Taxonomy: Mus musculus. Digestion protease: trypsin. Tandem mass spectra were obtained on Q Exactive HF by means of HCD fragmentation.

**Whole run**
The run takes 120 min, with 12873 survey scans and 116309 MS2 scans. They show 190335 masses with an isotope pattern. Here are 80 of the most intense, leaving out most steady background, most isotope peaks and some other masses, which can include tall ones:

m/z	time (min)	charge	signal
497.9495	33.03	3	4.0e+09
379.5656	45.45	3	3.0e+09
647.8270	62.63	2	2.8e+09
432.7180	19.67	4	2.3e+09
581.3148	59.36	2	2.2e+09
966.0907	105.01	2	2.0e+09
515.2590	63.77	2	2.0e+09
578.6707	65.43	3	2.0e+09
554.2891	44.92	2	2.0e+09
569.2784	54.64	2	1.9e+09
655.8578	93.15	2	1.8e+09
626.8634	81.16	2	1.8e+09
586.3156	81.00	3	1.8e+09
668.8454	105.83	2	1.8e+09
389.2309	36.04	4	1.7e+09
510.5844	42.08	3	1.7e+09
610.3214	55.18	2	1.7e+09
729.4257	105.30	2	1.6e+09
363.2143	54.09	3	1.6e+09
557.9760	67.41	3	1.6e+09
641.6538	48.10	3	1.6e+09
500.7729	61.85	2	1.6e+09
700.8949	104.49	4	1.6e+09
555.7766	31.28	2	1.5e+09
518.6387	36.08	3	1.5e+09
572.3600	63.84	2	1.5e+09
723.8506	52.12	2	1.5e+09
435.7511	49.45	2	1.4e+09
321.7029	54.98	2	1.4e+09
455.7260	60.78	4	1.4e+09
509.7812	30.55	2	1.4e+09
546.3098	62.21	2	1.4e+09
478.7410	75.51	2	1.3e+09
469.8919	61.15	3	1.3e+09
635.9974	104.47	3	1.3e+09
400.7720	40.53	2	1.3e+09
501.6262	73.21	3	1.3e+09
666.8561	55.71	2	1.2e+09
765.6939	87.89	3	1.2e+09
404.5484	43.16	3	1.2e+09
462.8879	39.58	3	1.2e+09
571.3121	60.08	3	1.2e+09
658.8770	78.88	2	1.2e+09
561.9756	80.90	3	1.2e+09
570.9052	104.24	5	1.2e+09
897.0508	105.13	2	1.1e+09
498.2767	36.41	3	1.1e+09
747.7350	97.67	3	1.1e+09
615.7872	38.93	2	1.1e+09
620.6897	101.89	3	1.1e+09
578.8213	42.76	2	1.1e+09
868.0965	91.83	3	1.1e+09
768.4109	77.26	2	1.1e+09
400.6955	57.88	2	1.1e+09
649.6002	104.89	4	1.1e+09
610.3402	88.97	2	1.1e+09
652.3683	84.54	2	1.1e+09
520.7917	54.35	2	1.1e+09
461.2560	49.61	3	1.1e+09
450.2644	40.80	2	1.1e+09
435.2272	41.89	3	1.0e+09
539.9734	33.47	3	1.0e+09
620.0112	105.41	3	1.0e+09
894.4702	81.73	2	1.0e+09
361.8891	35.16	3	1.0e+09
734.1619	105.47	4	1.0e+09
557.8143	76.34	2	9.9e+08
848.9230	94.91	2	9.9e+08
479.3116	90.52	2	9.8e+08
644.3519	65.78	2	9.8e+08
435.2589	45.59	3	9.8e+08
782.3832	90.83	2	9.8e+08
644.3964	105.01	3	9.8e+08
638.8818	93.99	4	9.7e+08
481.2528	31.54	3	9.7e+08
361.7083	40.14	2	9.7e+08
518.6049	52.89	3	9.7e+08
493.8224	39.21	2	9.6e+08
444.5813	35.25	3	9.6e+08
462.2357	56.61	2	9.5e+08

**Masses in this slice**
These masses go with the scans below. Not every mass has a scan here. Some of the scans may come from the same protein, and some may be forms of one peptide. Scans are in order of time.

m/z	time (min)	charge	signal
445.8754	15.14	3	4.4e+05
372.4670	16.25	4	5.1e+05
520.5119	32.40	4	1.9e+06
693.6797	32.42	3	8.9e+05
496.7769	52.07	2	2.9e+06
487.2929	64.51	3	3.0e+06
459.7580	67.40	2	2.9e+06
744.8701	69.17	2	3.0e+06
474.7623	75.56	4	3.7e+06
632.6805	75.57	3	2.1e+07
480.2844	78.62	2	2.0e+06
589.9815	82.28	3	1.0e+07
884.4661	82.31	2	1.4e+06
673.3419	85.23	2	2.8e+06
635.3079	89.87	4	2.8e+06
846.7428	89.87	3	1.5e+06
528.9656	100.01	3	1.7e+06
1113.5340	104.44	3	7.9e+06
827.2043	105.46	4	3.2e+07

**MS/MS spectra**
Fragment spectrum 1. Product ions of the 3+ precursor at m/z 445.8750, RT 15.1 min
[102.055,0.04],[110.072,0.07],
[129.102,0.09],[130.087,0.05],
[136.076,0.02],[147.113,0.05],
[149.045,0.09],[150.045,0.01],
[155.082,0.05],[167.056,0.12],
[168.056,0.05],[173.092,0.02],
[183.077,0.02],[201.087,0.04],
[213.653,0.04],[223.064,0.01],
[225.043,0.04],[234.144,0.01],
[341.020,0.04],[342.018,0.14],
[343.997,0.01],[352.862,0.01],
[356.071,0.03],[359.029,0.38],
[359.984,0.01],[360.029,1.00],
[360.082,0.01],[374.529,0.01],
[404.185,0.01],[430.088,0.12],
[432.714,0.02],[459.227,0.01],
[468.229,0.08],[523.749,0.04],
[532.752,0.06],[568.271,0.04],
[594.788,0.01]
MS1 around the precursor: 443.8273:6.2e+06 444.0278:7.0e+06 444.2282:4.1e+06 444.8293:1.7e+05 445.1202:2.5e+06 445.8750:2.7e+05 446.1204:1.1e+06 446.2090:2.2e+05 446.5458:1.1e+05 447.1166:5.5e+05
Candidate: EAAEAYRASCHK
Certainty: 90%
Source protein: N-alpha-acetyltransferase 15, NatA auxiliary subunit (Naa15, Q80UM3)
Peak annotations:
a(1): 102.055
H immonium: 110.072
y(1)-H2O: 129.102
y(1)-NH3: 130.087
Y immonium: 136.076
y(1): 147.113
a(2): 173.092
b(2)-H2O: 183.077
b(2): 201.087
y(7) 2+: 432.714
y(8)-H2O 2+: 459.227
y(8) 2+: 468.229
y(9)-H2O 2+: 523.749
y(9) 2+: 532.752
y(10) 2+: 568.271
y(11)-H2O 2+: 594.788

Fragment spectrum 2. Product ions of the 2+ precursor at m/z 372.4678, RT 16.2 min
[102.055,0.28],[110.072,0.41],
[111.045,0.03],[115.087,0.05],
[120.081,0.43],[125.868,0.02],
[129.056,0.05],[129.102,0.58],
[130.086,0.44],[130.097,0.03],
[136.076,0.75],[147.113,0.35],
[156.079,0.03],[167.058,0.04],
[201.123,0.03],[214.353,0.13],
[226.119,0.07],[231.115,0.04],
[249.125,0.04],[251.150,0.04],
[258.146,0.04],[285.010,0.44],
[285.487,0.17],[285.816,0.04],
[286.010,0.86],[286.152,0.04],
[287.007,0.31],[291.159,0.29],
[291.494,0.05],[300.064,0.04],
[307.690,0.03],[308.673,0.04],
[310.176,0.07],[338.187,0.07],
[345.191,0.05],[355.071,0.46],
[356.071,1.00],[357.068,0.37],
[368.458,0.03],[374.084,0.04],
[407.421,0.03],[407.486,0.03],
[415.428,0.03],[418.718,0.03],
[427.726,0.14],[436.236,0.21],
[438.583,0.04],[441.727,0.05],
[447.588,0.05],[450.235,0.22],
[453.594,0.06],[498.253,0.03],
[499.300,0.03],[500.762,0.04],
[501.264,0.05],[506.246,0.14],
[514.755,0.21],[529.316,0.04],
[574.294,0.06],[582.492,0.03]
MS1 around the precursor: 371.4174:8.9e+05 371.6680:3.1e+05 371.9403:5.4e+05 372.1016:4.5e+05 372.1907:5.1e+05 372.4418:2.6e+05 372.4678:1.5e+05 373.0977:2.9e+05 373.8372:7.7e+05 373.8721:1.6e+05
Candidate: unassigned

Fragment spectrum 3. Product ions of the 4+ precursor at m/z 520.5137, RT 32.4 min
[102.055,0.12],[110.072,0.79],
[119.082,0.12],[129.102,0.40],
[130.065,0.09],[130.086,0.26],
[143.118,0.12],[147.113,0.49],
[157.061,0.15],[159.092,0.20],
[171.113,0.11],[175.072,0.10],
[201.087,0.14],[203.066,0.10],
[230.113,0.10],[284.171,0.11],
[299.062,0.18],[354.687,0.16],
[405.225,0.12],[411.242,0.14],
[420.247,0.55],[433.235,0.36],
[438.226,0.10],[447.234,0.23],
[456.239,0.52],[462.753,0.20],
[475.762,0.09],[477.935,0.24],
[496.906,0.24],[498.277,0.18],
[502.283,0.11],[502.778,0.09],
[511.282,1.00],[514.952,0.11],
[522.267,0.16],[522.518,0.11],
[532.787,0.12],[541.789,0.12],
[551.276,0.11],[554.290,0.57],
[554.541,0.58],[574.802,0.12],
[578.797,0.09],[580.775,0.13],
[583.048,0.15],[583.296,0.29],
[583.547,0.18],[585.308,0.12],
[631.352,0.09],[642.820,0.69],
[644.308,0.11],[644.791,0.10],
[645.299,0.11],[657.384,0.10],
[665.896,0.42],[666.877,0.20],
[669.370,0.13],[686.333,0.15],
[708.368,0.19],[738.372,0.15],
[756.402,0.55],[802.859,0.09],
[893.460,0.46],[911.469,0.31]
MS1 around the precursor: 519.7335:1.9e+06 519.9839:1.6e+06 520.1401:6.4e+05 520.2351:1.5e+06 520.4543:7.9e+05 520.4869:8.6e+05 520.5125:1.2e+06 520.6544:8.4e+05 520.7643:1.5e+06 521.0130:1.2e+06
Candidate: NRTRVAPEASSDSPGLHPTS
Certainty: 90%
Source protein: Mitochondrial tRNA-specific 2-thiouridylase 1 (Trmu, Q9DAT5)
Peak annotations:
E immonium: 102.055
H immonium: 110.072
y(7) 2+: 354.687
int. PGLH: 405.225
b(8) 2+: 462.753
b(9) 2+: 498.277
b(10)-H2O 2+: 532.787
b(10) 2+: 541.789
y(5): 554.290
b(11) 2+: 585.308
b(12) 2+: 642.820
b(13) 2+: 686.333
y(7): 708.368

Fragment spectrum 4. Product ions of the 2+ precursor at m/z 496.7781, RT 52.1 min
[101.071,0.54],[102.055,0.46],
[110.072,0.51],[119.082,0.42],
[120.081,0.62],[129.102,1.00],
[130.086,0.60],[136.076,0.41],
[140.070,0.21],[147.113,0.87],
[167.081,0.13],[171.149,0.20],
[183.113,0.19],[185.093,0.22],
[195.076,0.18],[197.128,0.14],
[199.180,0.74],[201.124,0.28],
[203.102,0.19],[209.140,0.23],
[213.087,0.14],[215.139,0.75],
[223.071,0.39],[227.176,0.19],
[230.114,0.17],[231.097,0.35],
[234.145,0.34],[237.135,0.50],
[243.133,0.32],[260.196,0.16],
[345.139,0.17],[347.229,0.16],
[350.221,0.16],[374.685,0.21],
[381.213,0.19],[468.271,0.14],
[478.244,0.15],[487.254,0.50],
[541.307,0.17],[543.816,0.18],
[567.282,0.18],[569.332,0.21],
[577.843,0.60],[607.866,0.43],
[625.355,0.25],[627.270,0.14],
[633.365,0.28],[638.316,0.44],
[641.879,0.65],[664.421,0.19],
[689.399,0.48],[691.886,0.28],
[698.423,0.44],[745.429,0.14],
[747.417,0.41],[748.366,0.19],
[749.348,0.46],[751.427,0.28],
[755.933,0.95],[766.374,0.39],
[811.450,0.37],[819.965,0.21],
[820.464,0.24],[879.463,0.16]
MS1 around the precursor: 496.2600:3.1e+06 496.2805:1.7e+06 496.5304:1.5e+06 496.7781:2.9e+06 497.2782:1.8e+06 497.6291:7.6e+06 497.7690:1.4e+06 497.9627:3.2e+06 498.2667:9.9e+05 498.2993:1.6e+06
Candidate: LLQAADSFK
Certainty: 90%
Source protein: Mitochondrial tRNA-specific 2-thiouridylase 1 (Trmu, Q9DAT5)
Peak annotations:
Q immonium: 101.071
F immonium: 120.081
y(1)-H2O: 129.102
y(1)-NH3: 130.086
y(1): 147.113
a(2): 199.180
b(2): 227.176
int. AADS: 345.139
y(7)-H2O 2+: 374.685
y(3): 381.213
y(5): 567.282
y(6): 638.316
y(7)-H2O: 748.366
y(7)-NH3: 749.348
y(7): 766.374
y(8): 879.463

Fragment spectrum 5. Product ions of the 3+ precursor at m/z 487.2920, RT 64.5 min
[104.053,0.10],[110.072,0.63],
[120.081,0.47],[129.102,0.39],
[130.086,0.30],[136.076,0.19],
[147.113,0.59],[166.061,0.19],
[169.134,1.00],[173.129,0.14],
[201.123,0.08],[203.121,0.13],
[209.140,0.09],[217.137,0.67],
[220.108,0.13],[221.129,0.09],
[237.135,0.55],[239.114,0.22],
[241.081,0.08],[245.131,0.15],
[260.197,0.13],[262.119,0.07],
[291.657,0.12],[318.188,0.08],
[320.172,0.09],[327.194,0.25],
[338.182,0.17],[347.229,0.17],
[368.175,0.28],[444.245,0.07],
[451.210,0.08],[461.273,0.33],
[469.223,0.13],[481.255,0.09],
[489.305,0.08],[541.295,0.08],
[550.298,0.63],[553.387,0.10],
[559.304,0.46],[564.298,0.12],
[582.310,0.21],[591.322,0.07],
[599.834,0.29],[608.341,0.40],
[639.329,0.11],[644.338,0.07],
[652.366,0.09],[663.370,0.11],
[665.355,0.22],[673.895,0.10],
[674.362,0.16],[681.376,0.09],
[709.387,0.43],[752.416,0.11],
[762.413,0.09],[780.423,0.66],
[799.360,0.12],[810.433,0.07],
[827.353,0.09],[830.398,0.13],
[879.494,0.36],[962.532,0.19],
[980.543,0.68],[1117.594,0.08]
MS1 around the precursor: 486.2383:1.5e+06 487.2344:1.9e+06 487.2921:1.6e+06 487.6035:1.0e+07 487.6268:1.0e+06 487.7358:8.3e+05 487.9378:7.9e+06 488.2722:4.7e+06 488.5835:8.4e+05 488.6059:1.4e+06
Candidate: ILRLGPSAYTLQK
Certainty: 85%
Source protein: Mitochondrial tRNA-specific 2-thiouridylase 1 (Trmu, Q9DAT5)
Peak annotations:
y(1)-H2O: 129.102
y(1)-NH3: 130.086
Y immonium: 136.076
y(1): 147.113
y(4): 489.305
b(5): 553.387
y(11)-H2O 2+: 608.341
y(5): 652.366
y(12) 2+: 673.895
y(7): 810.433

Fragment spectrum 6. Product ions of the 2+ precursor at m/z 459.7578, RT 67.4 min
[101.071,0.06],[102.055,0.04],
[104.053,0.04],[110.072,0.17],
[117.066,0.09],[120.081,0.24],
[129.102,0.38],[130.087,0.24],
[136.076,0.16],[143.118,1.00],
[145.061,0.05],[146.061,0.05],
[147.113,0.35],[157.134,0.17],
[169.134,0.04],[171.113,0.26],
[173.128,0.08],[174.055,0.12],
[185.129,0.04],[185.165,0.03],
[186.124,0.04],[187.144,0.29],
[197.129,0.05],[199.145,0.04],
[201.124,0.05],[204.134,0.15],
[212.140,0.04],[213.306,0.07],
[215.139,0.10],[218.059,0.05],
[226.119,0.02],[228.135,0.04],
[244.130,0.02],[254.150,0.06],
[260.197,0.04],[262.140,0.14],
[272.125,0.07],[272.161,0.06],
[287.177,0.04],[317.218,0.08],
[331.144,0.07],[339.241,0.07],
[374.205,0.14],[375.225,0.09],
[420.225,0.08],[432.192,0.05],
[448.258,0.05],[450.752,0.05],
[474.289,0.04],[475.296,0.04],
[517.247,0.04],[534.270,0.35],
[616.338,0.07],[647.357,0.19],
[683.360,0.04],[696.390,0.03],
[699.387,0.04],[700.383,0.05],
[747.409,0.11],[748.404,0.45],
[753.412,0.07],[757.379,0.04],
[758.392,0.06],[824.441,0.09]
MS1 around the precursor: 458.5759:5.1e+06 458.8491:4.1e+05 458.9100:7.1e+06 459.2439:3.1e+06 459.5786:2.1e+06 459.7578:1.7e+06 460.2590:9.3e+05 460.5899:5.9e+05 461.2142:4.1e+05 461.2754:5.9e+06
Candidate: GLTLNCLGK
Certainty: 99%
Source protein: N-alpha-acetyltransferase 15, NatA auxiliary subunit (Naa15, Q80UM3)
Peak annotations:
y(1)-H2O: 129.102
y(1)-NH3: 130.087
a(2): 143.118
y(1): 147.113
b(2): 171.113
y(2)-H2O: 186.124
int. LT-CO: 187.144
int. LT-H2O: 197.129
y(2): 204.134
int. LT: 215.139
int. NC: 218.059
int. LN: 228.135
b(3)-H2O: 254.150
b(3): 272.161
y(3): 317.218
int. LNC: 331.144
y(4): 420.225
int. TLNC: 432.192
parent-H2O 2+: 450.752
y(5)-NH3: 517.247
y(5): 534.270
y(6): 647.357
y(7): 748.404

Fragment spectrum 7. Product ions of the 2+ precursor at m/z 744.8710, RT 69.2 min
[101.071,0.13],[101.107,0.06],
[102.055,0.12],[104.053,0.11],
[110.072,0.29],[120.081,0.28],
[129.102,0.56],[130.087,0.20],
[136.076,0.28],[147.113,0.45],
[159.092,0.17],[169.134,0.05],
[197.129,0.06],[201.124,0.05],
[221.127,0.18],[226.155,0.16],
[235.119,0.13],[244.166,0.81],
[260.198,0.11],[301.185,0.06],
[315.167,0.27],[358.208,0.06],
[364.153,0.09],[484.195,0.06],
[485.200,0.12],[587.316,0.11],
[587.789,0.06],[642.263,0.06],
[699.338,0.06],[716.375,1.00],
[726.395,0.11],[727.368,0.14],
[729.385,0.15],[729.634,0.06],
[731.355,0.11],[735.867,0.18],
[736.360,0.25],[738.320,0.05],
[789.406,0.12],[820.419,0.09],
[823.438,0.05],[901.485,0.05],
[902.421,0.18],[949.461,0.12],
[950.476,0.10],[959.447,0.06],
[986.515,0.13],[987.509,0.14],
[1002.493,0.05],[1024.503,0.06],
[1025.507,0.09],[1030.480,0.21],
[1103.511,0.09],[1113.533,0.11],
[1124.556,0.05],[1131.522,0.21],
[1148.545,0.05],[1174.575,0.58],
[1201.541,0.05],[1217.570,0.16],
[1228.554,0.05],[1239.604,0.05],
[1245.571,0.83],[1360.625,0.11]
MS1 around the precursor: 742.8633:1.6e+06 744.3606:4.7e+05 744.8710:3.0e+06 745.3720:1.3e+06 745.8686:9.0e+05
Candidate: (pyro)-QEMNRLFGATNPK
Certainty: 99%
Source protein: N-alpha-acetyltransferase 15, NatA auxiliary subunit (Naa15, Q80UM3)
Peak annotations:
Q immonium: 101.071
K immonium: 101.107
E immonium: 102.055
M immonium: 104.053
F immonium: 120.081
y(1)-H2O: 129.102
y(1)-NH3: 130.087
y(1): 147.113
y(2)-H2O: 226.155
y(2): 244.166
y(3): 358.208
y(6): 587.316
b(5): 642.263
y(7)-H2O: 716.375
parent-H2O 2+: 735.867
parent-NH3 2+: 736.360
b(6)-NH3: 738.320
b(7): 902.421
b(8): 959.447
b(9): 1030.480
b(10): 1131.522
a(11): 1217.570
b(11)-NH3: 1228.554
b(11): 1245.571

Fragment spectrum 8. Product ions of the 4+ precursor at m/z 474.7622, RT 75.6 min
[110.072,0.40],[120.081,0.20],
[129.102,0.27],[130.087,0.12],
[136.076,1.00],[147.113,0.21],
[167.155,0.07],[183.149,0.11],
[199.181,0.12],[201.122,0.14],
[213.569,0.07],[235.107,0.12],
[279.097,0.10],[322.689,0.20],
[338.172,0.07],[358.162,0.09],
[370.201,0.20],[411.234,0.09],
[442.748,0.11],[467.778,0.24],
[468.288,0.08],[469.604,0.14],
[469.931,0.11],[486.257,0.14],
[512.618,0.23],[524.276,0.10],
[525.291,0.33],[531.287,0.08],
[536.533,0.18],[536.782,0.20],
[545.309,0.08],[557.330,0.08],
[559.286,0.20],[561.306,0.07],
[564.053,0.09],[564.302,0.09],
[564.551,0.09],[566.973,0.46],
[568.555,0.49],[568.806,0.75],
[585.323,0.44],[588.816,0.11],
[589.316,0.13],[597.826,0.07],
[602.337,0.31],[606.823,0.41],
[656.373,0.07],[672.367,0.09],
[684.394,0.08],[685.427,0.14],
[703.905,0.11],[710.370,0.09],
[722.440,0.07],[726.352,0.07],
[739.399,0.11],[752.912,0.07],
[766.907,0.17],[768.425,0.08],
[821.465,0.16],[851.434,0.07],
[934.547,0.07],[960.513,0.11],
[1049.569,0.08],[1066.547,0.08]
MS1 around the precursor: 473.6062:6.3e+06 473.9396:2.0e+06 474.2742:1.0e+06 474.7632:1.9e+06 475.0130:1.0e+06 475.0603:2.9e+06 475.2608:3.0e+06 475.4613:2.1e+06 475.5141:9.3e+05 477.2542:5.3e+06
Candidate: KVEEVVYDLSIRGFNK
Certainty: 90%
Source protein: Translin (Tsn, Q62348)
Peak annotations:
F immonium: 120.081
y(1)-H2O: 129.102
y(1)-NH3: 130.087
Y immonium: 136.076
y(1): 147.113
int. VEE: 358.162
y(7) 2+: 411.234
y(8) 2+: 467.778
b(4): 486.257
y(9) 2+: 525.291
a(5): 557.330
b(5): 585.323
y(10) 2+: 606.823
b(6): 684.394
y(7): 821.465
y(8): 934.547
y(9): 1049.569

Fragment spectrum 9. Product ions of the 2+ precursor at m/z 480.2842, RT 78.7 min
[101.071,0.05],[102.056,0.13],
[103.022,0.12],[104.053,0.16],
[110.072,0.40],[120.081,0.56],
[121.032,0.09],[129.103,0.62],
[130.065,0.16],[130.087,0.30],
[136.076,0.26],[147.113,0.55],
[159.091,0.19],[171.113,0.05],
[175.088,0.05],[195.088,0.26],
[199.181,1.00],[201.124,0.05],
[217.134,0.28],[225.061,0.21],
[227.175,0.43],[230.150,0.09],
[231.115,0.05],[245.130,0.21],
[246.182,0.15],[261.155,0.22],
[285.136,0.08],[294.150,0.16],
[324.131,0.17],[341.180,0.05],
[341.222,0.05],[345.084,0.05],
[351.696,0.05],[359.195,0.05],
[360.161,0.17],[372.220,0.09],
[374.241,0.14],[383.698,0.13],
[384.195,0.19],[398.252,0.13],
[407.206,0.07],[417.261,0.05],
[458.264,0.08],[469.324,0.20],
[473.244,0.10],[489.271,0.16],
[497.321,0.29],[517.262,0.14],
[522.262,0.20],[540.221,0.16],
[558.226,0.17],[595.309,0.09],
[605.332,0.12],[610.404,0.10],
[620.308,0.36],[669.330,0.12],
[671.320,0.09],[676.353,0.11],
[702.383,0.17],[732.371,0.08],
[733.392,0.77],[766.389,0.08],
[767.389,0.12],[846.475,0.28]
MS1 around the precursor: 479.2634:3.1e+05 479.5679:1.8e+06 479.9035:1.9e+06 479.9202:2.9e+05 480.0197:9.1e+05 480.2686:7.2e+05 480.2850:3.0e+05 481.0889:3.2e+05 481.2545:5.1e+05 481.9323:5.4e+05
Candidate: ILLMDLNK
Certainty: 99%
Source protein: Serum paraoxonase/arylesterase 1 (Pon1, P52430)
Peak annotations:
M immonium: 104.053
y(1)-H2O: 129.103
y(1)-NH3: 130.087
y(1): 147.113
a(2): 199.181
b(2): 227.175
y(2): 261.155
int. LMD: 360.161
y(3): 374.241
int. LLMD: 473.244
y(4): 489.271
y(5): 620.308
y(6): 733.392
y(7): 846.475
Probably co-isolated: GHEFSIPFVEM(ox)K, charge 3, m/z 479.57; its peaks: b(2) 195.088, y(2) 294.150, b(3) 324.131, y(4) 522.262, y(5) 669.330, b(6) 671.320

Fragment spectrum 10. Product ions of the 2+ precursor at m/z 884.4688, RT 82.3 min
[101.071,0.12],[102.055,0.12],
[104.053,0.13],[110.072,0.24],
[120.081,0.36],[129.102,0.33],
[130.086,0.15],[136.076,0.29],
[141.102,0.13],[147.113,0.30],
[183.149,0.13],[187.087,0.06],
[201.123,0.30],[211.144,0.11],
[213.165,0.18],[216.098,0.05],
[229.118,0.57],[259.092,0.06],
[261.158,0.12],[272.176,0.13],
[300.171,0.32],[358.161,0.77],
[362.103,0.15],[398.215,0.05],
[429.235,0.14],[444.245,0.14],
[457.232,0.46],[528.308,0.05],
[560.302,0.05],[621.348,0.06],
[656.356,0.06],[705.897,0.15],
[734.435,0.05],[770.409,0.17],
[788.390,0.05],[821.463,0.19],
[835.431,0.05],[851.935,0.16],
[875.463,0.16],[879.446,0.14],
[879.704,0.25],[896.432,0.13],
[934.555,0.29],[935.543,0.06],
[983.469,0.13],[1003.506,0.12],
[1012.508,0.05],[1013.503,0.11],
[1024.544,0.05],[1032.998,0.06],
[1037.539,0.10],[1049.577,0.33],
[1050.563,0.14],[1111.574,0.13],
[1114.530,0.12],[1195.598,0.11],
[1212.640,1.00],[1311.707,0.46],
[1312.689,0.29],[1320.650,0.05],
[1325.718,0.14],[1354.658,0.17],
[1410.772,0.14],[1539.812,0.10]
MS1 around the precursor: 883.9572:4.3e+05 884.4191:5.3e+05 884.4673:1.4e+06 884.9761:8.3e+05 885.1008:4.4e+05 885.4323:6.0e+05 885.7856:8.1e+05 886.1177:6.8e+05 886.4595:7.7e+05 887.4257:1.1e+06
Compared with scan 8, the neutral mass is about 128.10 Da lighter. The peaks in common include scan 8's y(1), y(7), y(8) and y(9). Moved by the same mass: that scan's b(4) to 358.161 (b(3) here), b(5) to 457.232 (b(4) here).
Candidate: VEEVVYDLSIRGFNK
Certainty: 99%
Source protein: Translin (Tsn, Q62348)
Peak annotations:
E immonium: 102.055
F immonium: 120.081
y(1)-H2O: 129.102
y(1)-NH3: 130.086
Y immonium: 136.076
y(1): 147.113
a(2): 201.123
b(2): 229.118
int. EE: 259.092
y(2): 261.158
b(3): 358.161
a(4): 429.235
b(4): 457.232
y(5): 621.348
y(11) 2+: 656.356
y(12) 2+: 705.897
y(6): 734.435
y(13) 2+: 770.409
y(7): 821.463
parent-H2O 2+: 875.463
y(8): 934.555
y(9): 1049.577
y(10)-NH3: 1195.598
y(10): 1212.640
y(11): 1311.707
y(12): 1410.772
y(13): 1539.812

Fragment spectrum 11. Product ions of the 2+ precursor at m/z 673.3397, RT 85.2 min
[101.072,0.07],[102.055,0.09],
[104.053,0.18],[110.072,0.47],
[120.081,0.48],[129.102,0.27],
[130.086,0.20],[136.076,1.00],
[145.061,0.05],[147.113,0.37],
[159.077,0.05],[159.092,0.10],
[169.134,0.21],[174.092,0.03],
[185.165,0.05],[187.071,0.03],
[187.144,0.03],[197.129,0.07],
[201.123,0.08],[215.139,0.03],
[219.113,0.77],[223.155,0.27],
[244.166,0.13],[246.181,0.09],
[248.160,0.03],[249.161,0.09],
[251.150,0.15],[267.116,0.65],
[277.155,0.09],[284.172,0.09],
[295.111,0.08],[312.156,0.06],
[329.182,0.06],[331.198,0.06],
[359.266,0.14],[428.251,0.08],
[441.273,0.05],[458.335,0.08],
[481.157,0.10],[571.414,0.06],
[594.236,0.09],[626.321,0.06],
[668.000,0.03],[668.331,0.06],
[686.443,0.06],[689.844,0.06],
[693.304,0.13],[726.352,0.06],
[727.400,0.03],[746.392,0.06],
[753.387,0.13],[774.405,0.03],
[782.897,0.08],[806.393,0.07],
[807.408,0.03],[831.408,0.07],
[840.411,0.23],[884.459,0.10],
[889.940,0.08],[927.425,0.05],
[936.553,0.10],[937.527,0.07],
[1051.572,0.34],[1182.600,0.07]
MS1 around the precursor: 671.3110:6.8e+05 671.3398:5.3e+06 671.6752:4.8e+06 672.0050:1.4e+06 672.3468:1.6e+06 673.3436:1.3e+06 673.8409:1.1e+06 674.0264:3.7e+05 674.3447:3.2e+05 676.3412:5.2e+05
Candidate: YMDSYDIVLVK
Certainty: 99%
Source protein: Cytosolic 5'-nucleotidase 3A (Nt5c3a, Q9D020)
Peak annotations:
M immonium: 104.053
y(1)-H2O: 129.102
y(1)-NH3: 130.086
Y immonium: 136.076
y(1): 147.113
y(2): 246.181
a(2): 267.116
b(2): 295.111
y(3): 359.266
int. DIVL: 441.273
y(4): 458.335
int. DSYD: 481.157
y(5): 571.414
y(6): 686.443
y(8): 936.553
y(9): 1051.572
y(10): 1182.600

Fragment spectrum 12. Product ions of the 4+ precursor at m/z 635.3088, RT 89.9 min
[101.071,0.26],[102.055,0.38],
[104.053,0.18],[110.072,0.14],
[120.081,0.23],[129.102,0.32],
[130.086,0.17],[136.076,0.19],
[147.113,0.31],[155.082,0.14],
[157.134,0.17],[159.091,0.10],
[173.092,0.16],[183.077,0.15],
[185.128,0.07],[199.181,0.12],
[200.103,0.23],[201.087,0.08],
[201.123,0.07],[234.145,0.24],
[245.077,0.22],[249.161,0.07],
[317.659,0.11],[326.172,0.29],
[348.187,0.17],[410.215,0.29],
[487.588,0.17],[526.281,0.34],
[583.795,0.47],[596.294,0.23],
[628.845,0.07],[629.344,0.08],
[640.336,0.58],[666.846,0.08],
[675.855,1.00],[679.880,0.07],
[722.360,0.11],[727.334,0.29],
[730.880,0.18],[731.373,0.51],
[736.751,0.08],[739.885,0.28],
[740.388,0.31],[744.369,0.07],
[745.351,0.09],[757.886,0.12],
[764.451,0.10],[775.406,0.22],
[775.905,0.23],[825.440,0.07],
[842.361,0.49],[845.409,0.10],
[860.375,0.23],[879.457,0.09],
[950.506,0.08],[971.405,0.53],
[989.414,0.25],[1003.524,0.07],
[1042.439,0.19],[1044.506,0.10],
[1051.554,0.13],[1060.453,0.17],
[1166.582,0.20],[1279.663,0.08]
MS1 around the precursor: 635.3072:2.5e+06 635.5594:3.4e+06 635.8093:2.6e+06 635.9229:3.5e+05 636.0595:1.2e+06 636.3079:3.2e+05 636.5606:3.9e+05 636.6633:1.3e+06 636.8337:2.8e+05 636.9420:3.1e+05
Candidate: EAARWMDEAQALDTADRFINSK
Certainty: 99%
Source protein: N-alpha-acetyltransferase 15, NatA auxiliary subunit (Naa15, Q80UM3)
Peak annotations:
Q immonium: 101.071
a(1): 102.055
M immonium: 104.053
F immonium: 120.081
y(1)-H2O: 129.102
y(1)-NH3: 130.086
y(1): 147.113
int. AL-CO: 157.134
W immonium: 159.091
a(2): 173.092
b(2)-H2O: 183.077
int. AL: 185.128
int. AQ: 200.103
b(2): 201.087
y(2): 234.145
int. DE: 245.077
y(3): 348.187
b(4)-H2O: 410.215
y(9) 2+: 526.281
y(10) 2+: 583.795
b(5)-H2O: 596.294
y(11) 2+: 640.336
y(12)-H2O 2+: 666.846
y(12) 2+: 675.855
b(6)-H2O: 727.334
y(13)-H2O 2+: 730.880
y(13)-NH3 2+: 731.373
y(13) 2+: 739.885
y(13) 2+ isotope: 740.388
b(6): 745.351
y(14) 2+: 775.406
y(14) 2+ isotope: 775.905
b(7)-H2O: 842.361
b(7): 860.375
y(8): 950.506
b(8)-H2O: 971.405
b(8): 989.414
b(9)-H2O: 1042.439
y(9): 1051.554
b(9): 1060.453
y(10): 1166.582
y(11): 1279.663

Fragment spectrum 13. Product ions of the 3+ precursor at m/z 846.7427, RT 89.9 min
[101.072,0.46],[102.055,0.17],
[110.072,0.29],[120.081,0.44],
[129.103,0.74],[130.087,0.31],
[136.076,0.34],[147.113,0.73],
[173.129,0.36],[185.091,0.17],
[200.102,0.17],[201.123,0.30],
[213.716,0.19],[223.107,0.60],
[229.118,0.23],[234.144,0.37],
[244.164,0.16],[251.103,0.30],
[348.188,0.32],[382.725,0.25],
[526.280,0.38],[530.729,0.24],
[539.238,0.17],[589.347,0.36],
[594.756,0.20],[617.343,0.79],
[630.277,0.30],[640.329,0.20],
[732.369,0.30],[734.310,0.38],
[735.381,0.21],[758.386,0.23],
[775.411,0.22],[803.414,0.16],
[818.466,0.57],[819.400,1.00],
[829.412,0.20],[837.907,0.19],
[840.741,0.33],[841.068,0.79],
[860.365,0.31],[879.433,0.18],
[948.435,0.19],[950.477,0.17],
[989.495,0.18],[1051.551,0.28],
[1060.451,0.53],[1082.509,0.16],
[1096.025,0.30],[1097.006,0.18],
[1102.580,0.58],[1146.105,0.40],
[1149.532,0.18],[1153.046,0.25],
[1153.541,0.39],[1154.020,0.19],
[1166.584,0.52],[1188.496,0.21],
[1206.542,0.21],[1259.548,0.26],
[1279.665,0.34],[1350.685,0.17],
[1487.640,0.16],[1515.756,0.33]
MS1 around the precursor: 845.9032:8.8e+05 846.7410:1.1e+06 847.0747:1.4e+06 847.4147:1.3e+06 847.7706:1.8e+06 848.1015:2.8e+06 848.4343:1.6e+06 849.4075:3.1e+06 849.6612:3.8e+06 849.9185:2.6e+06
The same neutral mass as scan 12, in a different charge state and at about the same time. Recurring here: that scan's y(2), y(3), y(9), y(9) 2+, y(10), y(11), y(11) 2+ and y(14) 2+.
Candidate: EAARWMDEAQALDTADRFINSK
Certainty: 99%
Source protein: N-alpha-acetyltransferase 15, NatA auxiliary subunit (Naa15, Q80UM3)
Peak annotations:
Q immonium: 101.072
a(1): 102.055
F immonium: 120.081
y(1)-H2O: 129.103
y(1)-NH3: 130.087
y(1): 147.113
int. AQ: 200.102
int. LD-CO: 201.123
int. LD: 229.118
y(2): 234.144
y(3): 348.188
y(6) 2+: 382.725
y(9) 2+: 526.280
b(9) 2+: 530.729
b(10) 2+: 594.756
b(11) 2+: 630.277
y(11) 2+: 640.329
y(14) 2+: 775.411
parent-H2O 3+: 840.741
parent-NH3 3+: 841.068
b(7): 860.365
y(9): 1051.551
b(9): 1060.451
b(19) 2+: 1096.025
y(10)-NH3: 1149.532
b(20) 2+: 1153.046
b(20) 2+ isotope: 1153.541
y(10): 1166.584
b(10): 1188.496
b(11): 1259.548
y(11): 1279.665
y(12): 1350.685
b(13): 1487.640

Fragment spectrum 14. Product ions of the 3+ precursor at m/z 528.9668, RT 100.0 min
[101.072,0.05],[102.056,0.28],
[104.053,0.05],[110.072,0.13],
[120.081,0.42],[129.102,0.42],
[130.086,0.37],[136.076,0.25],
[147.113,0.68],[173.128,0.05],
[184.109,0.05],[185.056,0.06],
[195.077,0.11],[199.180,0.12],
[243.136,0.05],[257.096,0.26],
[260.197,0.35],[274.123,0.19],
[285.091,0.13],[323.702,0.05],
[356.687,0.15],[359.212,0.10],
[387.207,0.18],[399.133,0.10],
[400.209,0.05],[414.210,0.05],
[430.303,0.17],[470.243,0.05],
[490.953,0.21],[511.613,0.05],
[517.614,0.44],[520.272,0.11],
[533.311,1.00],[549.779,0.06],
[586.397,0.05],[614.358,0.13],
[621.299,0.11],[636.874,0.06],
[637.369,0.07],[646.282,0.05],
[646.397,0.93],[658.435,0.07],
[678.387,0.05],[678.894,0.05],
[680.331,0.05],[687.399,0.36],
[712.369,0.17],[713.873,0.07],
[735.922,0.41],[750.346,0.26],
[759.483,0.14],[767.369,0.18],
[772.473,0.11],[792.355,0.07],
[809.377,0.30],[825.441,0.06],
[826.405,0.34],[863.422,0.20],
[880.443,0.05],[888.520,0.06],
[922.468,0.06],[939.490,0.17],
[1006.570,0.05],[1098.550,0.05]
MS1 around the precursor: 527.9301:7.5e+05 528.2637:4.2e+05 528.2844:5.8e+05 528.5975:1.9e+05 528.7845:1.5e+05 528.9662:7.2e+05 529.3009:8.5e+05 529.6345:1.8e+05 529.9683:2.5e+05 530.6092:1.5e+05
Candidate: NPTRVEEIICGLIK
Certainty: 99%
Source protein: Cytosolic 5'-nucleotidase 3A (Nt5c3a, Q9D020)
Peak annotations:
E immonium: 102.056
y(1)-H2O: 129.102
y(1)-NH3: 130.086
y(1): 147.113
a(2): 184.109
b(2)-NH3: 195.077
int. EI: 243.136
y(2): 260.197
int. ICG: 274.123
y(6) 2+: 323.702
int. IICG: 387.207
y(4): 430.303
y(13) 3+: 490.953
y(5): 533.311
y(11) 2+: 636.874
y(6): 646.397
y(12)-H2O 2+: 678.387
y(12)-H2O 2+ isotope: 678.894
b(6)-NH3: 680.331
y(12) 2+: 687.399
y(13) 2+: 735.922
y(7): 759.483
b(7)-NH3: 809.377
b(7): 826.405
y(8): 888.520
b(8)-NH3: 922.468
b(8): 939.490

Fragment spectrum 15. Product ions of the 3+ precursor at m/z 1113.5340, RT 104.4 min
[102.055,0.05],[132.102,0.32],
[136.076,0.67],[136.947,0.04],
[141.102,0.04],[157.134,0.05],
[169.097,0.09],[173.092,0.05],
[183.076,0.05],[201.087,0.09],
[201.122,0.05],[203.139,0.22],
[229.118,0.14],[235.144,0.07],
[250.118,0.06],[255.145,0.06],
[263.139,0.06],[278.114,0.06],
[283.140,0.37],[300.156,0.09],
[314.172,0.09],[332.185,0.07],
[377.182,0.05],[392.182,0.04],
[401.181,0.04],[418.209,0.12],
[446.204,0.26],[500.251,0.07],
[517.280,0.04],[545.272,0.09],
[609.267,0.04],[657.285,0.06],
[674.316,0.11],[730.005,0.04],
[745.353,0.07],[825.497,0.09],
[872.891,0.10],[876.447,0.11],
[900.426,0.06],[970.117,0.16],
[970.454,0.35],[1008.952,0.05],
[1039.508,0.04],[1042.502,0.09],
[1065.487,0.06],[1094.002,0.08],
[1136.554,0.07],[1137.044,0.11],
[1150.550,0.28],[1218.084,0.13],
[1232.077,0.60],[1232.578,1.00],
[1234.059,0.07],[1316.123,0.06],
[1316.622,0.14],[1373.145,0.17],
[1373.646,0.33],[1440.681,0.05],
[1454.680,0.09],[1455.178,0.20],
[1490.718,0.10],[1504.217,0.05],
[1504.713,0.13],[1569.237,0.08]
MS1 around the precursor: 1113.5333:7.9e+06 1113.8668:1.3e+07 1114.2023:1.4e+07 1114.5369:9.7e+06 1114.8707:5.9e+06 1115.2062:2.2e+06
Candidate: LGEEDEQGWCRGRLDSGQLGLYPANYVEAI
Certainty: 90%
Source protein: Protein kinase C and casein kinase substrate in neurons protein 1 (Pacsin1, Q61644)
Peak annotations:
E immonium: 102.055
y(1): 132.102
Y immonium: 136.076
y(2): 203.139
int. PAN: 283.140
b(3): 300.156
y(3)-H2O: 314.172
y(3): 332.185
int. NYV: 377.182
int. YVE: 392.182
int. YPAN: 446.204
int. PANYV: 545.272
int. PANYVE: 674.316
b(15) 2+: 872.891
y(8): 876.447
b(18) 2+: 1008.952
y(9): 1039.508
b(19) 2+: 1065.487
b(20) 2+: 1094.002
b(21) 2+: 1150.550
b(22) 2+: 1232.077
b(22) 2+ isotope: 1232.578
b(24) 2+: 1316.123
b(24) 2+ isotope: 1316.622
b(25) 2+: 1373.145
b(25) 2+ isotope: 1373.646
b(26) 2+: 1454.680
b(26) 2+ isotope: 1455.178
b(27) 2+: 1504.217
b(27) 2+ isotope: 1504.713

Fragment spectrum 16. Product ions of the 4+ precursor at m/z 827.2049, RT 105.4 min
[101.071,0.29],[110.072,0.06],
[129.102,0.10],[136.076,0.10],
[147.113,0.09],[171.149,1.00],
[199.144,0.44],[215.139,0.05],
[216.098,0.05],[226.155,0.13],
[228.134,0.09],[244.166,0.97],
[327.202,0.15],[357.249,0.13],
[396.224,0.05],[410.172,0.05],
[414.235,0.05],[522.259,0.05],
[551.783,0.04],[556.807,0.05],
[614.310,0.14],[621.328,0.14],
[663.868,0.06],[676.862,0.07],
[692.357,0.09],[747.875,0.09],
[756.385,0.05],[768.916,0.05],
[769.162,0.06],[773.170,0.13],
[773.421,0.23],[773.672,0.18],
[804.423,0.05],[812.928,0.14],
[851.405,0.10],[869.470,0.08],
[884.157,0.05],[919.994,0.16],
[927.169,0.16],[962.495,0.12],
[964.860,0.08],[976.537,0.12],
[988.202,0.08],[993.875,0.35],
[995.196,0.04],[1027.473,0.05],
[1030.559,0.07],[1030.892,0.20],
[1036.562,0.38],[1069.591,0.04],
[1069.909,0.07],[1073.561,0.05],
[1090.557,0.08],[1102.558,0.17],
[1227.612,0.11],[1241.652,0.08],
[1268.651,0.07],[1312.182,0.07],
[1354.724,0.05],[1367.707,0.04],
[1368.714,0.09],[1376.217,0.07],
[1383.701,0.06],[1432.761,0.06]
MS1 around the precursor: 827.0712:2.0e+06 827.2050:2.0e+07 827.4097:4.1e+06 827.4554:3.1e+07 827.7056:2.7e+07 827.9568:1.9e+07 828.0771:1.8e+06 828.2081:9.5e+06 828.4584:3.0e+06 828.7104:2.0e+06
Candidate: VVQSLEQTAREILTLLQGVHQGTGFQDIPK
Certainty: 99%
Source protein: Translin (Tsn, Q62348)
Peak annotations:
Q immonium: 101.071
H immonium: 110.072
y(1)-H2O: 129.102
y(1): 147.113
a(2): 171.149
b(2): 199.144
int. LT: 215.139
int. QS: 216.098
y(2)-H2O: 226.155
int. VQ: 228.134
y(2): 244.166
b(3): 327.202
y(3): 357.249
b(4)-H2O: 396.224
b(4): 414.235
b(10) 2+: 556.807
y(11) 2+: 614.310
b(11) 2+: 621.328
y(13) 2+: 692.357
y(14)-NH3 2+: 747.875
y(14) 2+: 756.385
y(7): 804.423
y(15) 2+: 812.928
y(16) 2+: 869.470
y(24) 3+: 884.157
y(17) 2+: 919.994
y(25) 3+: 927.169
y(9): 962.495
y(26) 3+: 964.860
y(18) 2+: 976.537
y(27) 3+: 993.875
y(28) 3+: 1036.562
y(10): 1090.557
y(11): 1227.612
b(11): 1241.652
b(12): 1354.724
y(13): 1383.701

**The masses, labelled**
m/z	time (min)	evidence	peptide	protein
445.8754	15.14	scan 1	EAAEAYRASCHK	Naa15
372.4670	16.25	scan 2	unknown	-
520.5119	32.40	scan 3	NRTRVAPEASSDSPGLHPTS	Trmu
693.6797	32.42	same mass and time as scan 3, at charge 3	NRTRVAPEASSDSPGLHPTS	Trmu
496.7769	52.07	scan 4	LLQAADSFK	Trmu
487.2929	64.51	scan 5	ILRLGPSAYTLQK	Trmu
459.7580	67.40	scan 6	GLTLNCLGK	Naa15
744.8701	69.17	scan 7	(pyro)-QEMNRLFGATNPK	Naa15
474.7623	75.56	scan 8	KVEEVVYDLSIRGFNK	Tsn
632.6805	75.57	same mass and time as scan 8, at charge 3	KVEEVVYDLSIRGFNK	Tsn
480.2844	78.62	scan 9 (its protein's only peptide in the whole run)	ILLMDLNK	Pon1 (rests on one peptide)
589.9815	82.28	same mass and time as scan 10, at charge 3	VEEVVYDLSIRGFNK	Tsn
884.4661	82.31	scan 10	VEEVVYDLSIRGFNK	Tsn
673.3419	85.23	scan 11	YMDSYDIVLVK	Nt5c3a
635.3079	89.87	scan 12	EAARWMDEAQALDTADRFINSK	Naa15
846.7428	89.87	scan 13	EAARWMDEAQALDTADRFINSK	Naa15
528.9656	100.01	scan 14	NPTRVEEIICGLIK	Nt5c3a
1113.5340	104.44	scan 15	LGEEDEQGWCRGRLDSGQLGLYPANYVEAI	Pacsin1
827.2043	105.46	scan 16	VVQSLEQTAREILTLLQGVHQGTGFQDIPK	Tsn

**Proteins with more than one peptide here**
- Scans 1, 6, 7, 12 and 13: 4 peptides of N-alpha-acetyltransferase 15, NatA auxiliary subunit (Naa15, Q80UM3). These scans cover residues 53-61, 426-447, 735-747 and 818-829 of its 865 residues.
- Scans 3, 4 and 5: 3 peptides of Mitochondrial tRNA-specific 2-thiouridylase 1 (Trmu, Q9DAT5). These scans cover residues 163-171, 383-395 and 398-417 of its 417 residues.
- Scans 8, 10 and 16: 3 peptides of Translin (Tsn, Q62348). These scans cover residues 27-56 and 204-219 of its 228 residues.
- Scans 11 and 14: 2 peptides of Cytosolic 5'-nucleotidase 3A (Nt5c3a, Q9D020). These scans cover residues 59-72 and 306-316 of its 331 residues.